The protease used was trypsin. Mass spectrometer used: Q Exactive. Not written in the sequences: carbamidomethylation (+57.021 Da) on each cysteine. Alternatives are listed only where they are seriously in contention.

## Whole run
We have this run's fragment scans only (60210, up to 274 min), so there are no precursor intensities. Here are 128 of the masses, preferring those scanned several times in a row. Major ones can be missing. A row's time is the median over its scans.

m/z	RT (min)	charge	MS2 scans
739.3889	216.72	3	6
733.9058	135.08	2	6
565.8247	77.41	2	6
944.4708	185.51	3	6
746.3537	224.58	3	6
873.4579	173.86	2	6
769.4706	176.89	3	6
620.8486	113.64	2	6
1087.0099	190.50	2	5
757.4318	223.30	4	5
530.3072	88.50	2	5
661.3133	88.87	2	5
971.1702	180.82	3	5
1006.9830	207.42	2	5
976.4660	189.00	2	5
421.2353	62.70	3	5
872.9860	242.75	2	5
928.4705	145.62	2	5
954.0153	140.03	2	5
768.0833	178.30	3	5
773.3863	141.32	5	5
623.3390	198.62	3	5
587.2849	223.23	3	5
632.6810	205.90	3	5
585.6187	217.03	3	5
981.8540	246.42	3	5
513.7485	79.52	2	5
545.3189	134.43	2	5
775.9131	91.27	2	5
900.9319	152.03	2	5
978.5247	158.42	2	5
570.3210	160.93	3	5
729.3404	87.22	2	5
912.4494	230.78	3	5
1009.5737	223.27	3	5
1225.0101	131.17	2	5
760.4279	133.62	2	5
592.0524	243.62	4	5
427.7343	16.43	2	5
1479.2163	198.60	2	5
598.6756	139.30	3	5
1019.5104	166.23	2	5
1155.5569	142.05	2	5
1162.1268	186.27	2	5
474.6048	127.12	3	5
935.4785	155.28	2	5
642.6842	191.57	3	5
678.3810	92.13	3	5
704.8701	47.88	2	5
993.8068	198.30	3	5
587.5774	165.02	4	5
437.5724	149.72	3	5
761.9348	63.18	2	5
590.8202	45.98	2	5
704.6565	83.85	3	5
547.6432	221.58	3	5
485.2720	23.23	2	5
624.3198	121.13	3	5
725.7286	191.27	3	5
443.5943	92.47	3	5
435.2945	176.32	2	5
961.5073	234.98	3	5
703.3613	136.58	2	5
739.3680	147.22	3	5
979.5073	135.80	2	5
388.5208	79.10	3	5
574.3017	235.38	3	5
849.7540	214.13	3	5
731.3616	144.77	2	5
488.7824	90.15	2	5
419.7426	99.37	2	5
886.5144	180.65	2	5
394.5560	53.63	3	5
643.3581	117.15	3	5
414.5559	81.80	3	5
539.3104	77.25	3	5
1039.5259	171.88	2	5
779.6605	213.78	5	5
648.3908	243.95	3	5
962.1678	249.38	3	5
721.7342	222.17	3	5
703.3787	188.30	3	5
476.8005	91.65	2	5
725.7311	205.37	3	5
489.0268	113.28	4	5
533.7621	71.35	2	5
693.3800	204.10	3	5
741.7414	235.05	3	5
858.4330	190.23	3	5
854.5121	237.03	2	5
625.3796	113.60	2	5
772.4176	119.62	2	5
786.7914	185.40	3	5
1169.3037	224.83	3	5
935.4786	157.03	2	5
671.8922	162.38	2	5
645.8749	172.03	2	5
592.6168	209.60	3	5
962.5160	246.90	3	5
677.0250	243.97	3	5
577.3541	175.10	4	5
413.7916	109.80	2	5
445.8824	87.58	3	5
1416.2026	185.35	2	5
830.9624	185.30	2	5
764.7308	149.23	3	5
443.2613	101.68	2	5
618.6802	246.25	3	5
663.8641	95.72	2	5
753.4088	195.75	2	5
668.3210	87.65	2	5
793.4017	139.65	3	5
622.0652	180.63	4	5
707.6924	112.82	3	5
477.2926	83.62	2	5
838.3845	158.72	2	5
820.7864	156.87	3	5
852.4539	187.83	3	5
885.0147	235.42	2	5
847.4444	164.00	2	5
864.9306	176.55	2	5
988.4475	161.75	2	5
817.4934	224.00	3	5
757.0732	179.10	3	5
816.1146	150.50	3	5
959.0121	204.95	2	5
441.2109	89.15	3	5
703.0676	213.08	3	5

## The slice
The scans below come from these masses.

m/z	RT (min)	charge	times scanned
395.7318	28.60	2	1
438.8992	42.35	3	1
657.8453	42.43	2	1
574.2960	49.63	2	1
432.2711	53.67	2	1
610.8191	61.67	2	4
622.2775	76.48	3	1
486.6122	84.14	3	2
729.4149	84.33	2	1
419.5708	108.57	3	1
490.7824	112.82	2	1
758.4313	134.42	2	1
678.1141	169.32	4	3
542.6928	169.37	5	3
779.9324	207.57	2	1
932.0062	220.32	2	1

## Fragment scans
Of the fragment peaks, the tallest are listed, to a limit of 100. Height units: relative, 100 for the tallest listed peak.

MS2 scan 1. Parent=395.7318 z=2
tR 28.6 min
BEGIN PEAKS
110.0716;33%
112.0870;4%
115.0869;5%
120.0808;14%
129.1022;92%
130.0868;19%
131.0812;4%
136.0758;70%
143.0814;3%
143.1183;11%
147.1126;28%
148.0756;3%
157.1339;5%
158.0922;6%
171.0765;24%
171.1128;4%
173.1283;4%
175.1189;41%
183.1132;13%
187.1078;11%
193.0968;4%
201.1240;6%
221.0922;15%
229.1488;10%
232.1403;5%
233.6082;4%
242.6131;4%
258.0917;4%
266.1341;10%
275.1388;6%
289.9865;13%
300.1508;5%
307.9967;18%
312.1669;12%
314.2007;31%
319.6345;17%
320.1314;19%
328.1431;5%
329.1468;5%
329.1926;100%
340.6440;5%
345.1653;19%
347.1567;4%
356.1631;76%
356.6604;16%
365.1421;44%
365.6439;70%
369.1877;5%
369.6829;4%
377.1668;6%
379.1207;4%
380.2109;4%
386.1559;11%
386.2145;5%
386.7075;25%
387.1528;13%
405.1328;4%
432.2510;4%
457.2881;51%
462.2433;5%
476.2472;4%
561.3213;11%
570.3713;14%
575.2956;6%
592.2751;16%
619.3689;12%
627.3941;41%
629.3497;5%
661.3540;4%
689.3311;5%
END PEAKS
Fragment assignments:
mz,ion
175.12,y1
232.14,y2
329.19,y3
457.29,y4
229.15,y4++
570.37,y5
627.39,y6
314.20,y6++
221.09,b2
158.09,y1-NH3
312.17,y3-NH3
193.10,a2
112.09,immonium R-NH3
136.08,immonium Y
Proposed sequence: YGIKPGR - fairly high, 95%

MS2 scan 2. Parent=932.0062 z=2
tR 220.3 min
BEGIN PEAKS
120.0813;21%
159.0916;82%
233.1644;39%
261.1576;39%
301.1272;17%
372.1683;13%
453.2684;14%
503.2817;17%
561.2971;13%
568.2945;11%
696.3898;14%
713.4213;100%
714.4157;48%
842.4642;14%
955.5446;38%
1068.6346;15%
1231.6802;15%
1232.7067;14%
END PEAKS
Fragment assignments:
mz,ion
503.28,y4
713.42,y6
842.46,y7
955.54,y8
1068.63,y9
1231.68,y10
261.16,b2
696.39,y6-NH3
233.16,a2
301.13,internal WN
372.17,internal WNA
453.27,internal LLEP
120.08,immonium F
159.09,immonium W
Proposed sequence: FLWNAYLLEPLIENK - high, 99%

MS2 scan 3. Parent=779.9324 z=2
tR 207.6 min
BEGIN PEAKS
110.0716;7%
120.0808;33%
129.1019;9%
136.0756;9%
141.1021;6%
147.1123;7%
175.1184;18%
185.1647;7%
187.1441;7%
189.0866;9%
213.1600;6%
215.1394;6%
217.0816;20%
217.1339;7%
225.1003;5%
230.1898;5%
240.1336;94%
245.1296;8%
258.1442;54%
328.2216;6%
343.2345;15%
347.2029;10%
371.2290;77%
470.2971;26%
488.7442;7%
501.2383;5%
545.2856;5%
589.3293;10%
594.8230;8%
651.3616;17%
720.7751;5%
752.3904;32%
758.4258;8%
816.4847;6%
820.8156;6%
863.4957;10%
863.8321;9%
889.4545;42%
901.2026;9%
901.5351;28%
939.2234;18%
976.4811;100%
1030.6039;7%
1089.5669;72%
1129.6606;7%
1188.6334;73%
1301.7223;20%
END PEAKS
Fragment assignments:
mz,ion
175.12,y1
347.20,y3
589.33,y5
752.39,y6
889.45,y7
976.48,y8
488.74,y8++
1089.57,y9
545.29,y9++
1188.63,y10
594.82,y10++
1301.72,y11
651.36,y11++
258.14,b2
371.23,b3
470.30,b4
240.13,b2-H2O
343.23,a3
185.16,internal IV-CO
213.16,internal IV
110.07,immonium H
136.08,immonium Y
Proposed sequence: [Carbamyl]-TLIVLSHYLETAR - fairly high, 85%

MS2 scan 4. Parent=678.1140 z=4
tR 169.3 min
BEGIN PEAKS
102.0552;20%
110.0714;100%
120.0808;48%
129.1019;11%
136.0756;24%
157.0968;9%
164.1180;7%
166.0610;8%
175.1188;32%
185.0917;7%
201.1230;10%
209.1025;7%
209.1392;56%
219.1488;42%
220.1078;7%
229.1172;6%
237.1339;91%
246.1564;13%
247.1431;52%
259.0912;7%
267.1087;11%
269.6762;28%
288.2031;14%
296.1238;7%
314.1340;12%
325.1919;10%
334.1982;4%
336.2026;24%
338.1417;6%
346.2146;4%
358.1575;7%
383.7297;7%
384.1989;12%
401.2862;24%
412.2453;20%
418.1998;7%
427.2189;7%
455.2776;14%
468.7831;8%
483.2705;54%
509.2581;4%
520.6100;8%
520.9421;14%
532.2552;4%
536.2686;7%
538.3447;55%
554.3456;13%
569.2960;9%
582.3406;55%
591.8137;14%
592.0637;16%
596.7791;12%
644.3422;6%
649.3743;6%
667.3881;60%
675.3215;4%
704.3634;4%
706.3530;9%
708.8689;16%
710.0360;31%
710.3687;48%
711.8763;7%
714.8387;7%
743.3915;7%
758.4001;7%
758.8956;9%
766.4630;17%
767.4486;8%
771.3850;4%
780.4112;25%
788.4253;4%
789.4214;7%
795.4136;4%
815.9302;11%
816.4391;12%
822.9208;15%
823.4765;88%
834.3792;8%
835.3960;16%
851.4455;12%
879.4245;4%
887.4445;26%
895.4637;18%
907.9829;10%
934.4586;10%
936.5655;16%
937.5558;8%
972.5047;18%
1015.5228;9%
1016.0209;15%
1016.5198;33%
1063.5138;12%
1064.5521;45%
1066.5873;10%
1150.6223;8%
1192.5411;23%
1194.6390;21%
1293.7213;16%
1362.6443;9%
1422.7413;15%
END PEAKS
Fragment assignments:
mz,ion
175.12,y1
288.20,y2
401.29,y3
538.34,y4
269.68,y4++
667.39,y5
334.20,y5++
766.46,y6
383.73,y6++
823.48,y7
412.25,y7++
936.57,y8
468.78,y8++
1194.64,y10
1293.72,y11
1422.74,y12
711.88,y12++
780.41,y13++
520.61,y13+++
815.93,y14++
851.45,y15++
907.98,y16++
1016.02,y18++
1064.55,y19++
710.04,y19+++
591.81,y21++++
247.14,b2
346.21,b3
483.27,b4
582.34,b5
895.46,b8
1150.62,b11
644.34,b12++
708.87,b13++
758.40,b14++
822.92,b15++
887.44,b16++
972.50,b18++
649.37,y5-H2O
325.19,y5-H2O++
219.15,a2
455.28,a4
554.35,a5
129.10,internal GV-CO
157.10,internal GV
185.09,internal PS
201.12,internal EV-CO
209.10,internal AH
209.14,internal VH-CO
229.12,internal EV
237.13,internal VH
259.09,internal EE
267.11,internal HE
296.12,internal PSE-H2O
314.13,internal PSE
336.20,internal VHV
358.16,internal EVE
427.22,internal PSEI
569.30,internal PSEIAA
102.06,immonium E
110.07,immonium H
120.08,immonium F
520.94,y13+++ isotope
592.06,y21++++ isotope
710.37,y19+++ isotope
758.90,b14++ isotope
816.44,y14++ isotope
1016.52,y18++ isotope
Proposed sequence: VFVHVPSEIAAHEVEEIGVEHLLR - high, 99%

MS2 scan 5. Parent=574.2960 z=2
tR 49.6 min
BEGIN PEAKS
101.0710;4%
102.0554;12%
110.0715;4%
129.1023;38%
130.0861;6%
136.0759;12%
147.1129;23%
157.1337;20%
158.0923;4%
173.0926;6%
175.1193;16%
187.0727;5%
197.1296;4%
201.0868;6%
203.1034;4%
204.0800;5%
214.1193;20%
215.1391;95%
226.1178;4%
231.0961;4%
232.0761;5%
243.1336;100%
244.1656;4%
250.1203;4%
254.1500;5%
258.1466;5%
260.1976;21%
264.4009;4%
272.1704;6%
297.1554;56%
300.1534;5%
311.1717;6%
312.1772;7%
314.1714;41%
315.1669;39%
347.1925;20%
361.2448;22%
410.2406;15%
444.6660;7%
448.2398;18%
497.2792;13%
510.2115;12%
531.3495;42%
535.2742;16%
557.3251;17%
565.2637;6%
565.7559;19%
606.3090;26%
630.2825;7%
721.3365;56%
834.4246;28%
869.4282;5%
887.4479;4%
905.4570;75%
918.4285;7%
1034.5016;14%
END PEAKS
Fragment assignments:
mz,ion
147.11,y1
347.19,y3
448.24,y4
535.27,y5
606.31,y6
721.34,y7
834.42,y8
905.46,y9
1034.50,y10
243.13,b2
314.17,b3
129.10,y1-H2O
130.09,y1-NH3
258.15,y2-H2O
887.45,y9-H2O
215.14,a2
173.09,internal TA
187.07,internal DA
201.09,internal EA
300.15,internal ALD
102.06,immonium E
Proposed sequence: LEALDASTAEK - medium, 70%; alternatively LEAIDASTAEK - very low, 25%

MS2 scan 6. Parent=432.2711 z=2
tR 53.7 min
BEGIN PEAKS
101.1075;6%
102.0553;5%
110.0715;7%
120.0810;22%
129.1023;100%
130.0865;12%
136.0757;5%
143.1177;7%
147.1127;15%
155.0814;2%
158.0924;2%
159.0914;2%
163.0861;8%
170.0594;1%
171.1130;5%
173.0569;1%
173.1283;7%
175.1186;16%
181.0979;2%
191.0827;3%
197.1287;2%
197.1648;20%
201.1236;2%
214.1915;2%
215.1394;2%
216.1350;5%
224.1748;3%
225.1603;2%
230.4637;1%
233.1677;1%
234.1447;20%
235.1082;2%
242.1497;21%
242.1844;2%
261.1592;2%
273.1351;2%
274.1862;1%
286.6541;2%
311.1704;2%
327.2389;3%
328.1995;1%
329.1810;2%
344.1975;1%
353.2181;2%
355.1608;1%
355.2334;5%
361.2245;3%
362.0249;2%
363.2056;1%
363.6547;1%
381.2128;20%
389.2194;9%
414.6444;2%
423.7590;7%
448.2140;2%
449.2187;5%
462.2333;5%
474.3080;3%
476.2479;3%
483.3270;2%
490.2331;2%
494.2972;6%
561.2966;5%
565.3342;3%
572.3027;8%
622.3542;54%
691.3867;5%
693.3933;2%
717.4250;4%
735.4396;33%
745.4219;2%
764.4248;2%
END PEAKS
Fragment assignments:
mz,ion
147.11,y1
234.14,y2
381.21,y3
494.30,y4
565.33,y5
622.35,y6
735.44,y7
242.18,b2
483.33,b5
717.43,b7
129.10,y1-H2O
130.09,y1-NH3
216.14,y2-H2O
363.21,y3-H2O
224.17,b2-H2O
225.16,b2-NH3
353.22,b4-NH3
101.11,a1
214.19,a2
423.76,parent-NH3++
143.12,internal LG-CO
171.11,internal LG
235.11,internal FS
242.15,internal LGA
261.16,internal LF
355.23,internal LGAL
389.22,internal GALF
120.08,immonium F
Proposed sequence: KLGALFSK - high, 99%

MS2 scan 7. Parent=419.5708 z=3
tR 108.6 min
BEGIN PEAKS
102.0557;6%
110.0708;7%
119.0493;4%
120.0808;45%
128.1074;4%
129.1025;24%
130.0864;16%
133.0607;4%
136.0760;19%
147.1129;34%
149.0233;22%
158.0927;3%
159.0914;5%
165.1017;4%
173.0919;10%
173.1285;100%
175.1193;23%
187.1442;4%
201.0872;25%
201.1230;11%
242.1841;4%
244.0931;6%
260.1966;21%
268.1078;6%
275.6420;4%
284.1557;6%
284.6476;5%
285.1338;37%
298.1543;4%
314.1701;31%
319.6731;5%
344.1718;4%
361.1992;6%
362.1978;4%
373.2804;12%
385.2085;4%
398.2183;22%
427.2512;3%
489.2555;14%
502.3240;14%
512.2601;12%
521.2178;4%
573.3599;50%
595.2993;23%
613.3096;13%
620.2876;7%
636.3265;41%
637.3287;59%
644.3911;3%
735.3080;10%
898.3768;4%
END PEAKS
Fragment assignments:
mz,ion
147.11,y1
260.20,y2
373.28,y3
187.14,y3++
502.32,y4
573.36,y5
644.39,y6
285.13,b2
398.22,b3
512.26,b4
613.31,b5
129.10,y1-H2O
130.09,y1-NH3
242.18,y2-H2O
595.30,b5-H2O
298.15,b5-H2O++
314.17,internal AEL
385.21,internal AAEL
427.25,internal AELL
102.06,immonium E
110.07,immonium H
120.08,immonium F
Proposed sequence: FHLNTAAELLK - high, 99%

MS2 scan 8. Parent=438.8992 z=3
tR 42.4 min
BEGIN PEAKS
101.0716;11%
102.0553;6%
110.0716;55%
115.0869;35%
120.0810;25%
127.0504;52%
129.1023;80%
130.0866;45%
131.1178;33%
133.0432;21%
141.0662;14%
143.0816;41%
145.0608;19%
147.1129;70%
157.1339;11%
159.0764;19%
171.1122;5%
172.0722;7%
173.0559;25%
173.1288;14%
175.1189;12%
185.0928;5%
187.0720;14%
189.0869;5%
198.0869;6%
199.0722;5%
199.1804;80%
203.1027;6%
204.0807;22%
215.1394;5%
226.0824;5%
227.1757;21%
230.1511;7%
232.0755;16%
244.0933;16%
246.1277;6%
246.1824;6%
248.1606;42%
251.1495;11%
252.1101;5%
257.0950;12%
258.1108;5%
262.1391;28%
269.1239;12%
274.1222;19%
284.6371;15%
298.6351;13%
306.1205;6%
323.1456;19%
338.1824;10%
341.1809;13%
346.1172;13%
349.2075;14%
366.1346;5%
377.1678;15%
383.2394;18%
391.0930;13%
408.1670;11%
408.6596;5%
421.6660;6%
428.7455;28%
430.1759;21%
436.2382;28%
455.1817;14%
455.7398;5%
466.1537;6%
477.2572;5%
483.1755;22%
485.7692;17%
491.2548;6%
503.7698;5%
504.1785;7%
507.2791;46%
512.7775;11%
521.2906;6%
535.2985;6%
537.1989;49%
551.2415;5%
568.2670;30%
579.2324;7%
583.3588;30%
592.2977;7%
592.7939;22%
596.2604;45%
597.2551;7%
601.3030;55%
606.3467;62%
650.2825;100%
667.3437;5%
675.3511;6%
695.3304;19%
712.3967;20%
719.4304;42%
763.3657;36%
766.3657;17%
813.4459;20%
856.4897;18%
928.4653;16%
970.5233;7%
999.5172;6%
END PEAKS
Fragment assignments:
mz,ion
147.11,y1
248.16,y2
349.21,y3
436.24,y4
507.28,y5
606.35,y6
719.43,y7
856.49,y8
428.75,y8++
970.52,y9
485.77,y9++
521.29,y10++
601.30,y11++
274.12,b2
596.26,b5
298.64,b5++
129.10,y1-H2O
130.09,y1-NH3
230.15,y2-H2O
477.26,y9-NH3++
512.78,y10-NH3++
592.30,y11-H2O++
592.79,y11-NH3++
579.23,b5-NH3
246.13,a2
568.27,a5
323.15,internal ANH
346.12,internal CAN
483.18,internal CANH
110.07,immonium H
133.04,immonium C(cam)
Proposed sequence: ICANHLVASTTK - high, 99%

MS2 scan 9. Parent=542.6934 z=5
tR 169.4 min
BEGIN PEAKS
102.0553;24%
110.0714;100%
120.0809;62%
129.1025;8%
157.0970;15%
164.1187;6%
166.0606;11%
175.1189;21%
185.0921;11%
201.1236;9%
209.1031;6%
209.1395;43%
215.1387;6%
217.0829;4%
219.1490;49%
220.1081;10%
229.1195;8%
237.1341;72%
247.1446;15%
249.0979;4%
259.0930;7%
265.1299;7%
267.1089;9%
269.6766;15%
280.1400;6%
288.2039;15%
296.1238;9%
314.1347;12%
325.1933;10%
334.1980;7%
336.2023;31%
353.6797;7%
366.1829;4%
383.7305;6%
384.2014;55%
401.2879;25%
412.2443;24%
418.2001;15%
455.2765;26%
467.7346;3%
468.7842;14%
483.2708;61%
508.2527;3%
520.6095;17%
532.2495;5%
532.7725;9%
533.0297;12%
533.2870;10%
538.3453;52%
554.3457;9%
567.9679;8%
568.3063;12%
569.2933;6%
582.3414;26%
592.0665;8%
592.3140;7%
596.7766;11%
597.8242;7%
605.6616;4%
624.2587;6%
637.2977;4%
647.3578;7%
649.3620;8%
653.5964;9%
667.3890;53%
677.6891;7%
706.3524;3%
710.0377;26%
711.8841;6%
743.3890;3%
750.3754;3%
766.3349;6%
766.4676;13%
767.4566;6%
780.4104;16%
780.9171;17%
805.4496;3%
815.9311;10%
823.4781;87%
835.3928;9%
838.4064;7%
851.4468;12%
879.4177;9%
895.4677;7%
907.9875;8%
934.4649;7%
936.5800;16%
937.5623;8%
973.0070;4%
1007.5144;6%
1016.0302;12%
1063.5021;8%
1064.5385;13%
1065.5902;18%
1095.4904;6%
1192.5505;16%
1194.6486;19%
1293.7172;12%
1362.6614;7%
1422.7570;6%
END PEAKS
The same neutral mass as scan 4, in a different charge state and at about the same time. Recurring here: scan 4's y12++, y13++, y13+++, y14++, y15++, y16++, y18++ and y19+++.
Fragment assignments:
mz,ion
175.12,y1
288.20,y2
401.29,y3
538.35,y4
269.68,y4++
667.39,y5
334.20,y5++
766.47,y6
383.73,y6++
823.48,y7
412.24,y7++
468.78,y8++
1065.59,y9
1194.65,y10
597.82,y10++
1293.72,y11
647.36,y11++
1422.76,y12
711.88,y12++
780.41,y13++
520.61,y13+++
815.93,y14++
851.45,y15++
567.97,y15+++
907.99,y16++
605.66,y16+++
1016.03,y18++
677.69,y18+++
710.04,y19+++
247.14,b2
483.27,b4
582.34,b5
895.47,b8
325.19,y5-H2O++
1007.51,y18-NH3++
219.15,a2
455.28,a4
554.35,a5
129.10,internal GV-CO
157.10,internal GV
185.09,internal PS
201.12,internal EV-CO
209.10,internal AH
209.14,internal VH-CO
217.08,internal SE
229.12,internal EV
237.13,internal VH
249.10,internal HE-H2O
259.09,internal EE
267.11,internal HE
280.14,internal AAH
296.12,internal PSE-H2O
314.13,internal PSE
336.20,internal VHV
384.20,internal FVH
569.29,internal PSEIAA
102.06,immonium E
110.07,immonium H
120.08,immonium F
568.31,y15+++ isotope
780.92,y13++ isotope
Proposed sequence: VFVHVPSEIAAHEVEEIGVEHLLR - high, 99%

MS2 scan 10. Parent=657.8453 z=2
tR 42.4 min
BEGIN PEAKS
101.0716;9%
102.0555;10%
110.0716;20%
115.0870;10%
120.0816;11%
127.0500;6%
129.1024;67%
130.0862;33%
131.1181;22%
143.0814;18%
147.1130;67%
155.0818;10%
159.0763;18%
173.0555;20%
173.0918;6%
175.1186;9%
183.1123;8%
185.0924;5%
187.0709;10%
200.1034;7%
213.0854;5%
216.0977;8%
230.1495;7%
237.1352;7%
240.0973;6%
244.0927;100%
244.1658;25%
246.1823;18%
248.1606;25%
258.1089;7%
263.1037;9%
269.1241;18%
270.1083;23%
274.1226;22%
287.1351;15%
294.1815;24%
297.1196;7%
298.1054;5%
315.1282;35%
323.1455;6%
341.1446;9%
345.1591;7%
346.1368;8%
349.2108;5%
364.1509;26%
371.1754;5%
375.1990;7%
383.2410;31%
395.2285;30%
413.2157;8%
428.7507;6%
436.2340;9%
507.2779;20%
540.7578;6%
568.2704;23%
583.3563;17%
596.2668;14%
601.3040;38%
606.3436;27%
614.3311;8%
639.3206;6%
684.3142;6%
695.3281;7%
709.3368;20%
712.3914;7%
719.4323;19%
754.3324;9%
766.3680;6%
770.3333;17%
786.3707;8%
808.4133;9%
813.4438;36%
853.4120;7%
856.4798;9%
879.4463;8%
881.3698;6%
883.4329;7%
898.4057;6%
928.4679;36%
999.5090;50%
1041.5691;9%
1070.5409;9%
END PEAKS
Same neutral mass as scan 8, at another charge and at about the same time. Recurring here: that scan's y3, y4, y5, y6, y7, y8, y8++ and y11++.
Fragment assignments:
mz,ion
147.11,y1
248.16,y2
349.21,y3
436.23,y4
507.28,y5
606.34,y6
719.43,y7
856.48,y8
428.75,y8++
1041.57,y10
601.30,y11++
274.12,b2
345.16,b3
596.27,b5
709.34,b6
808.41,b7
879.45,b8
129.10,y1-H2O
130.09,y1-NH3
230.15,y2-H2O
568.27,a5
323.15,internal ANH
110.07,immonium H
Proposed sequence: ICANHLVASTTK - high, 99%

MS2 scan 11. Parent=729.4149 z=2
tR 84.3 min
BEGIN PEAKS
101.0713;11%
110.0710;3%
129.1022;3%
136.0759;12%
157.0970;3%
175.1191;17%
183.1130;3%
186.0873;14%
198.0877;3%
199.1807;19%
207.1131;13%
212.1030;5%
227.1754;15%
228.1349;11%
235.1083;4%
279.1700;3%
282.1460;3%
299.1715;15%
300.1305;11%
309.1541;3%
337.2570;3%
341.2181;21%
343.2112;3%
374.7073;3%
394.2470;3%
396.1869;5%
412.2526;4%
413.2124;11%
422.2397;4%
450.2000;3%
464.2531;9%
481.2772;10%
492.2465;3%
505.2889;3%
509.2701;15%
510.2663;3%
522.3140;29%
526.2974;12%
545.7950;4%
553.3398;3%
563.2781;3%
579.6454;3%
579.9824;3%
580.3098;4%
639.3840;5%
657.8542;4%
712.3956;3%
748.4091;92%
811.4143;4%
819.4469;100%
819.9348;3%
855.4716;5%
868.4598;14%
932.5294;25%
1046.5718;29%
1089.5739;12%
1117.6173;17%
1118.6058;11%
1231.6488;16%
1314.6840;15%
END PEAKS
Fragment assignments:
mz,ion
175.12,y1
522.31,y4
748.41,y6
374.71,y6++
819.45,y7
932.53,y8
1046.57,y9
1117.62,y10
1231.65,y11
227.18,b2
341.22,b3
412.25,b4
526.30,b5
639.38,b6
505.29,y4-NH3
394.25,b4-H2O
509.27,b5-NH3
199.18,a2
186.09,internal NA
228.13,internal LN
299.17,internal LNA
300.13,internal NAN
413.21,internal LNAN
110.07,immonium H
Proposed sequence: ILNANIAPEPLHR - high, 99%

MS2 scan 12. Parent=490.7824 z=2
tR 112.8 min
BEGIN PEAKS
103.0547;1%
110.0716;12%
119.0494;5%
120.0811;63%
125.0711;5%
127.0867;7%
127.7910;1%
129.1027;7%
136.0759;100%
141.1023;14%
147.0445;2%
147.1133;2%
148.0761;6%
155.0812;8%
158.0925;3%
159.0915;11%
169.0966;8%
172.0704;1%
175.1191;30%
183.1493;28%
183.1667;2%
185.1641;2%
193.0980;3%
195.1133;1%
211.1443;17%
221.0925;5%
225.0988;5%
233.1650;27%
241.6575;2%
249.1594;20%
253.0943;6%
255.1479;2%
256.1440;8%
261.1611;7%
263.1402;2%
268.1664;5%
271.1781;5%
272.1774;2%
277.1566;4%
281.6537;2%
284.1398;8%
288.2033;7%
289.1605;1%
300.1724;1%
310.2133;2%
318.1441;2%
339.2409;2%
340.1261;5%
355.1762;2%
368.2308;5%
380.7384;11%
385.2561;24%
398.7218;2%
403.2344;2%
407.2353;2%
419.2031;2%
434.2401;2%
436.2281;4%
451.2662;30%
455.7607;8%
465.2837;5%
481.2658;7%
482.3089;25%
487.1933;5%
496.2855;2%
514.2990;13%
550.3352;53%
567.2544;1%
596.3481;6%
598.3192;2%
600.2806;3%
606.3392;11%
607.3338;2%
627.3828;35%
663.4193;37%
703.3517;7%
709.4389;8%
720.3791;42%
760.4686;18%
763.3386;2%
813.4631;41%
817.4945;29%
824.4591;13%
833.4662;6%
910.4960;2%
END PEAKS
Fragment assignments:
mz,ion
175.12,y1
288.20,y2
451.27,y3
550.34,y4
663.42,y5
760.47,y6
380.74,y6++
817.49,y7
221.09,b2
318.14,b3
158.09,y1-NH3
271.18,y2-NH3
434.24,y3-NH3
193.10,a2
268.17,internal GPL
310.21,internal PLV
136.08,immonium Y
Proposed sequence: YGPLVYLR - high, 99%

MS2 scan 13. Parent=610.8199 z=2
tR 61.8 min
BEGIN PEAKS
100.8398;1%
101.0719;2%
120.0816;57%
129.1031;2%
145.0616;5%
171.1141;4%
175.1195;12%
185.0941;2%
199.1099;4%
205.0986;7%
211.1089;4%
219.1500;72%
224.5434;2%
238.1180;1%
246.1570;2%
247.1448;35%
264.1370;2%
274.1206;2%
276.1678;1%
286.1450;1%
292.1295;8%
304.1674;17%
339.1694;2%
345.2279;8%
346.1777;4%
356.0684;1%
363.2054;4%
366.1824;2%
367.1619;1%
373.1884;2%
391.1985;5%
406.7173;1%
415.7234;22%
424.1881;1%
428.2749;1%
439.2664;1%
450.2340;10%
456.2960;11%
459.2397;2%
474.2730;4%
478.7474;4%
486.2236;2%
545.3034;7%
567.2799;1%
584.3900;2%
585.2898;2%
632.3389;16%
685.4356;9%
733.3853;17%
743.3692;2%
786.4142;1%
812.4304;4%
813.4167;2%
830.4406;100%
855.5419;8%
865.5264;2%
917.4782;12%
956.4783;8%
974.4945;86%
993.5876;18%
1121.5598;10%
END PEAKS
Fragment assignments:
mz,ion
175.12,y1
246.16,y2
345.23,y3
474.27,y4
545.30,y5
632.34,y6
733.39,y7
830.44,y8
415.72,y8++
917.48,y9
459.24,y9++
974.49,y10
1121.56,y11
247.14,b2
304.17,b3
391.20,b4
812.43,y8-H2O
813.42,y8-NH3
406.72,y8-H2O++
450.23,y9-H2O++
956.48,y10-H2O
478.75,y10-H2O++
373.19,b4-H2O
219.15,a2
363.21,a4
145.06,internal GS
171.11,internal VA
185.09,internal SP
199.11,internal PT
205.10,internal FG
274.12,internal FGS-H2O
292.13,internal FGS
486.22,internal PTSAE
585.29,internal PTSAEV
120.08,immonium F
Proposed sequence: VFGSPTSAEVAR - high, 99%

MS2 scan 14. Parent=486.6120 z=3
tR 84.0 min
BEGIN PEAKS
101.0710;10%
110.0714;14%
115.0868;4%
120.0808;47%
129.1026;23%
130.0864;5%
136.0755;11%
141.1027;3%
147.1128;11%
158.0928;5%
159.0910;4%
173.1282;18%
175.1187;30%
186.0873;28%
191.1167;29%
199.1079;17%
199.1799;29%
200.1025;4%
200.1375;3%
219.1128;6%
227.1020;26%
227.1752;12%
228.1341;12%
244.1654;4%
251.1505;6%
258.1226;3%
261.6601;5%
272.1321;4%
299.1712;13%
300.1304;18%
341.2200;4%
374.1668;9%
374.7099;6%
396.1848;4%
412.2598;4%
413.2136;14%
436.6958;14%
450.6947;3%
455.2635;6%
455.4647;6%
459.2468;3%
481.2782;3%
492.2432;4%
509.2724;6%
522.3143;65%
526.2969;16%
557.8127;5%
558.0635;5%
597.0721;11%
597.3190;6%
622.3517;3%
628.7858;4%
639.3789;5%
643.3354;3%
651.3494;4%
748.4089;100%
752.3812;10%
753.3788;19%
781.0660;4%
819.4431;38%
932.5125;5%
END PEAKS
Same neutral mass as scan 11, at another charge and at about the same time. Recurring here: scan 11's b4, b5, b6, y1, y4, y6, y6++ and y7.
Fragment assignments:
mz,ion
175.12,y1
522.31,y4
261.66,y4++
651.35,y5
748.41,y6
374.71,y6++
819.44,y7
227.18,b2
341.22,b3
412.26,b4
526.30,b5
639.38,b6
158.09,y1-NH3
509.27,b5-NH3
622.35,b6-NH3
199.18,a2
186.09,internal NA
199.11,internal PE-CO
200.14,internal LN-CO
227.10,internal PE
228.13,internal LN
251.15,internal LH
299.17,internal LNA
300.13,internal NAN
413.21,internal LNAN
110.07,immonium H
Proposed sequence: ILNANIAPEPLHR - high, 99%

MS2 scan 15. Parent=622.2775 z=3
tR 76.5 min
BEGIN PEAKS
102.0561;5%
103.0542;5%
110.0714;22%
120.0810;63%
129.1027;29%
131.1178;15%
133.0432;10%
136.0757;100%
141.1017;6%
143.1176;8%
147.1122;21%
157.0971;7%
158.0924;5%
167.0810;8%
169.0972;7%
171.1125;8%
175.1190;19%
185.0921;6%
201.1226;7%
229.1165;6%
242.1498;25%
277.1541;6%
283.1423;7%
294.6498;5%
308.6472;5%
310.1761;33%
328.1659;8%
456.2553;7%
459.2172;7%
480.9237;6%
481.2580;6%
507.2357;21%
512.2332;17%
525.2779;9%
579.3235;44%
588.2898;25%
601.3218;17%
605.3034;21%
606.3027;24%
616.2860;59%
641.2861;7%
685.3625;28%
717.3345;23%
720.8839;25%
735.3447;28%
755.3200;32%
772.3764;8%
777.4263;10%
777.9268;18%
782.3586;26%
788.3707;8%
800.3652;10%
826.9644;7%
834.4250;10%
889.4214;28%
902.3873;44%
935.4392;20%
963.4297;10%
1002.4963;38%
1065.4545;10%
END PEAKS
Fragment assignments:
mz,ion
147.11,y1
310.18,y2
512.23,y4
755.32,y6
902.39,y7
1065.45,y8
456.26,b4
616.29,b5
308.65,b5++
800.37,b7
963.43,b8
129.10,y1-H2O
782.36,b7-H2O
588.29,a5
772.38,a7
935.44,a8
157.10,internal PS-CO
167.08,internal PS-H2O
185.09,internal PS
102.06,immonium E
120.08,immonium F
133.04,immonium C(cam)
136.08,immonium Y
Proposed sequence: LREGCPSYFNESDYK - high, 99%

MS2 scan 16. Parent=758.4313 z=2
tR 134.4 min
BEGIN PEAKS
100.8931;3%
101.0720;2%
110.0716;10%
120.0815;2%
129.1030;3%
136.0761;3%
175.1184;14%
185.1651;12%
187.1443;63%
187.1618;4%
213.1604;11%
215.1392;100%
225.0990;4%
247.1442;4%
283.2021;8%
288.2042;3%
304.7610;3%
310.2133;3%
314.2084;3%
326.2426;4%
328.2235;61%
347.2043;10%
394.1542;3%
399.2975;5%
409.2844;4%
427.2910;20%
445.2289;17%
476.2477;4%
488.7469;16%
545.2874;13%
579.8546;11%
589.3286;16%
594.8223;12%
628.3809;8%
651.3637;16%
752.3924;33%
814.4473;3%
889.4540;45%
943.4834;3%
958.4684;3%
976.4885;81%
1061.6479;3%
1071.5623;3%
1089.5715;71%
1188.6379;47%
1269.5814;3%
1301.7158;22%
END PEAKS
Compared with scan 3, this peptide measures about 43.00 Da lighter. The peaks in common include that scan's y8, y8++, y9, y9++, y10, y10++, y11 and y11++. Shifted by that mass: that scan's b2 to 215.14, b3 to 328.22, b4 to 427.29.
Fragment assignments:
mz,ion
175.12,y1
347.20,y3
476.25,y4
589.33,y5
752.39,y6
889.45,y7
445.23,y7++
976.49,y8
488.75,y8++
1089.57,y9
545.29,y9++
1188.64,y10
594.82,y10++
1301.72,y11
651.36,y11++
215.14,b2
328.22,b3
427.29,b4
958.47,y8-H2O
1071.56,y9-H2O
310.21,b3-H2O
409.28,b4-H2O
187.14,a2
399.30,a4
185.17,internal IV-CO
213.16,internal IV
225.10,internal SH
326.24,internal LIV
110.07,immonium H
136.08,immonium Y
Proposed sequence: TLIVLSHYLETAR - high, 99%

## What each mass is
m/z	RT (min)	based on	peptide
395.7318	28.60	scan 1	YGIKPGR
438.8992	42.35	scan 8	ICANHLVASTTK
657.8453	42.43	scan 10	ICANHLVASTTK
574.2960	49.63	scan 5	LEALDASTAEK (I or L uncertain)
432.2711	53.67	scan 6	KLGALFSK
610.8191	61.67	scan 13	VFGSPTSAEVAR
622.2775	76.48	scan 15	LREGCPSYFNESDYK
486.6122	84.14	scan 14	ILNANIAPEPLHR
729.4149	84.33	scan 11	ILNANIAPEPLHR
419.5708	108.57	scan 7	FHLNTAAELLK
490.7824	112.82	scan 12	YGPLVYLR
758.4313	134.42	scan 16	TLIVLSHYLETAR
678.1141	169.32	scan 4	VFVHVPSEIAAHEVEEIGVEHLLR
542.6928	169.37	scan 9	VFVHVPSEIAAHEVEEIGVEHLLR
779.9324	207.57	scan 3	[Carbamyl]-TLIVLSHYLETAR
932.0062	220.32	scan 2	FLWNAYLLEPLIENK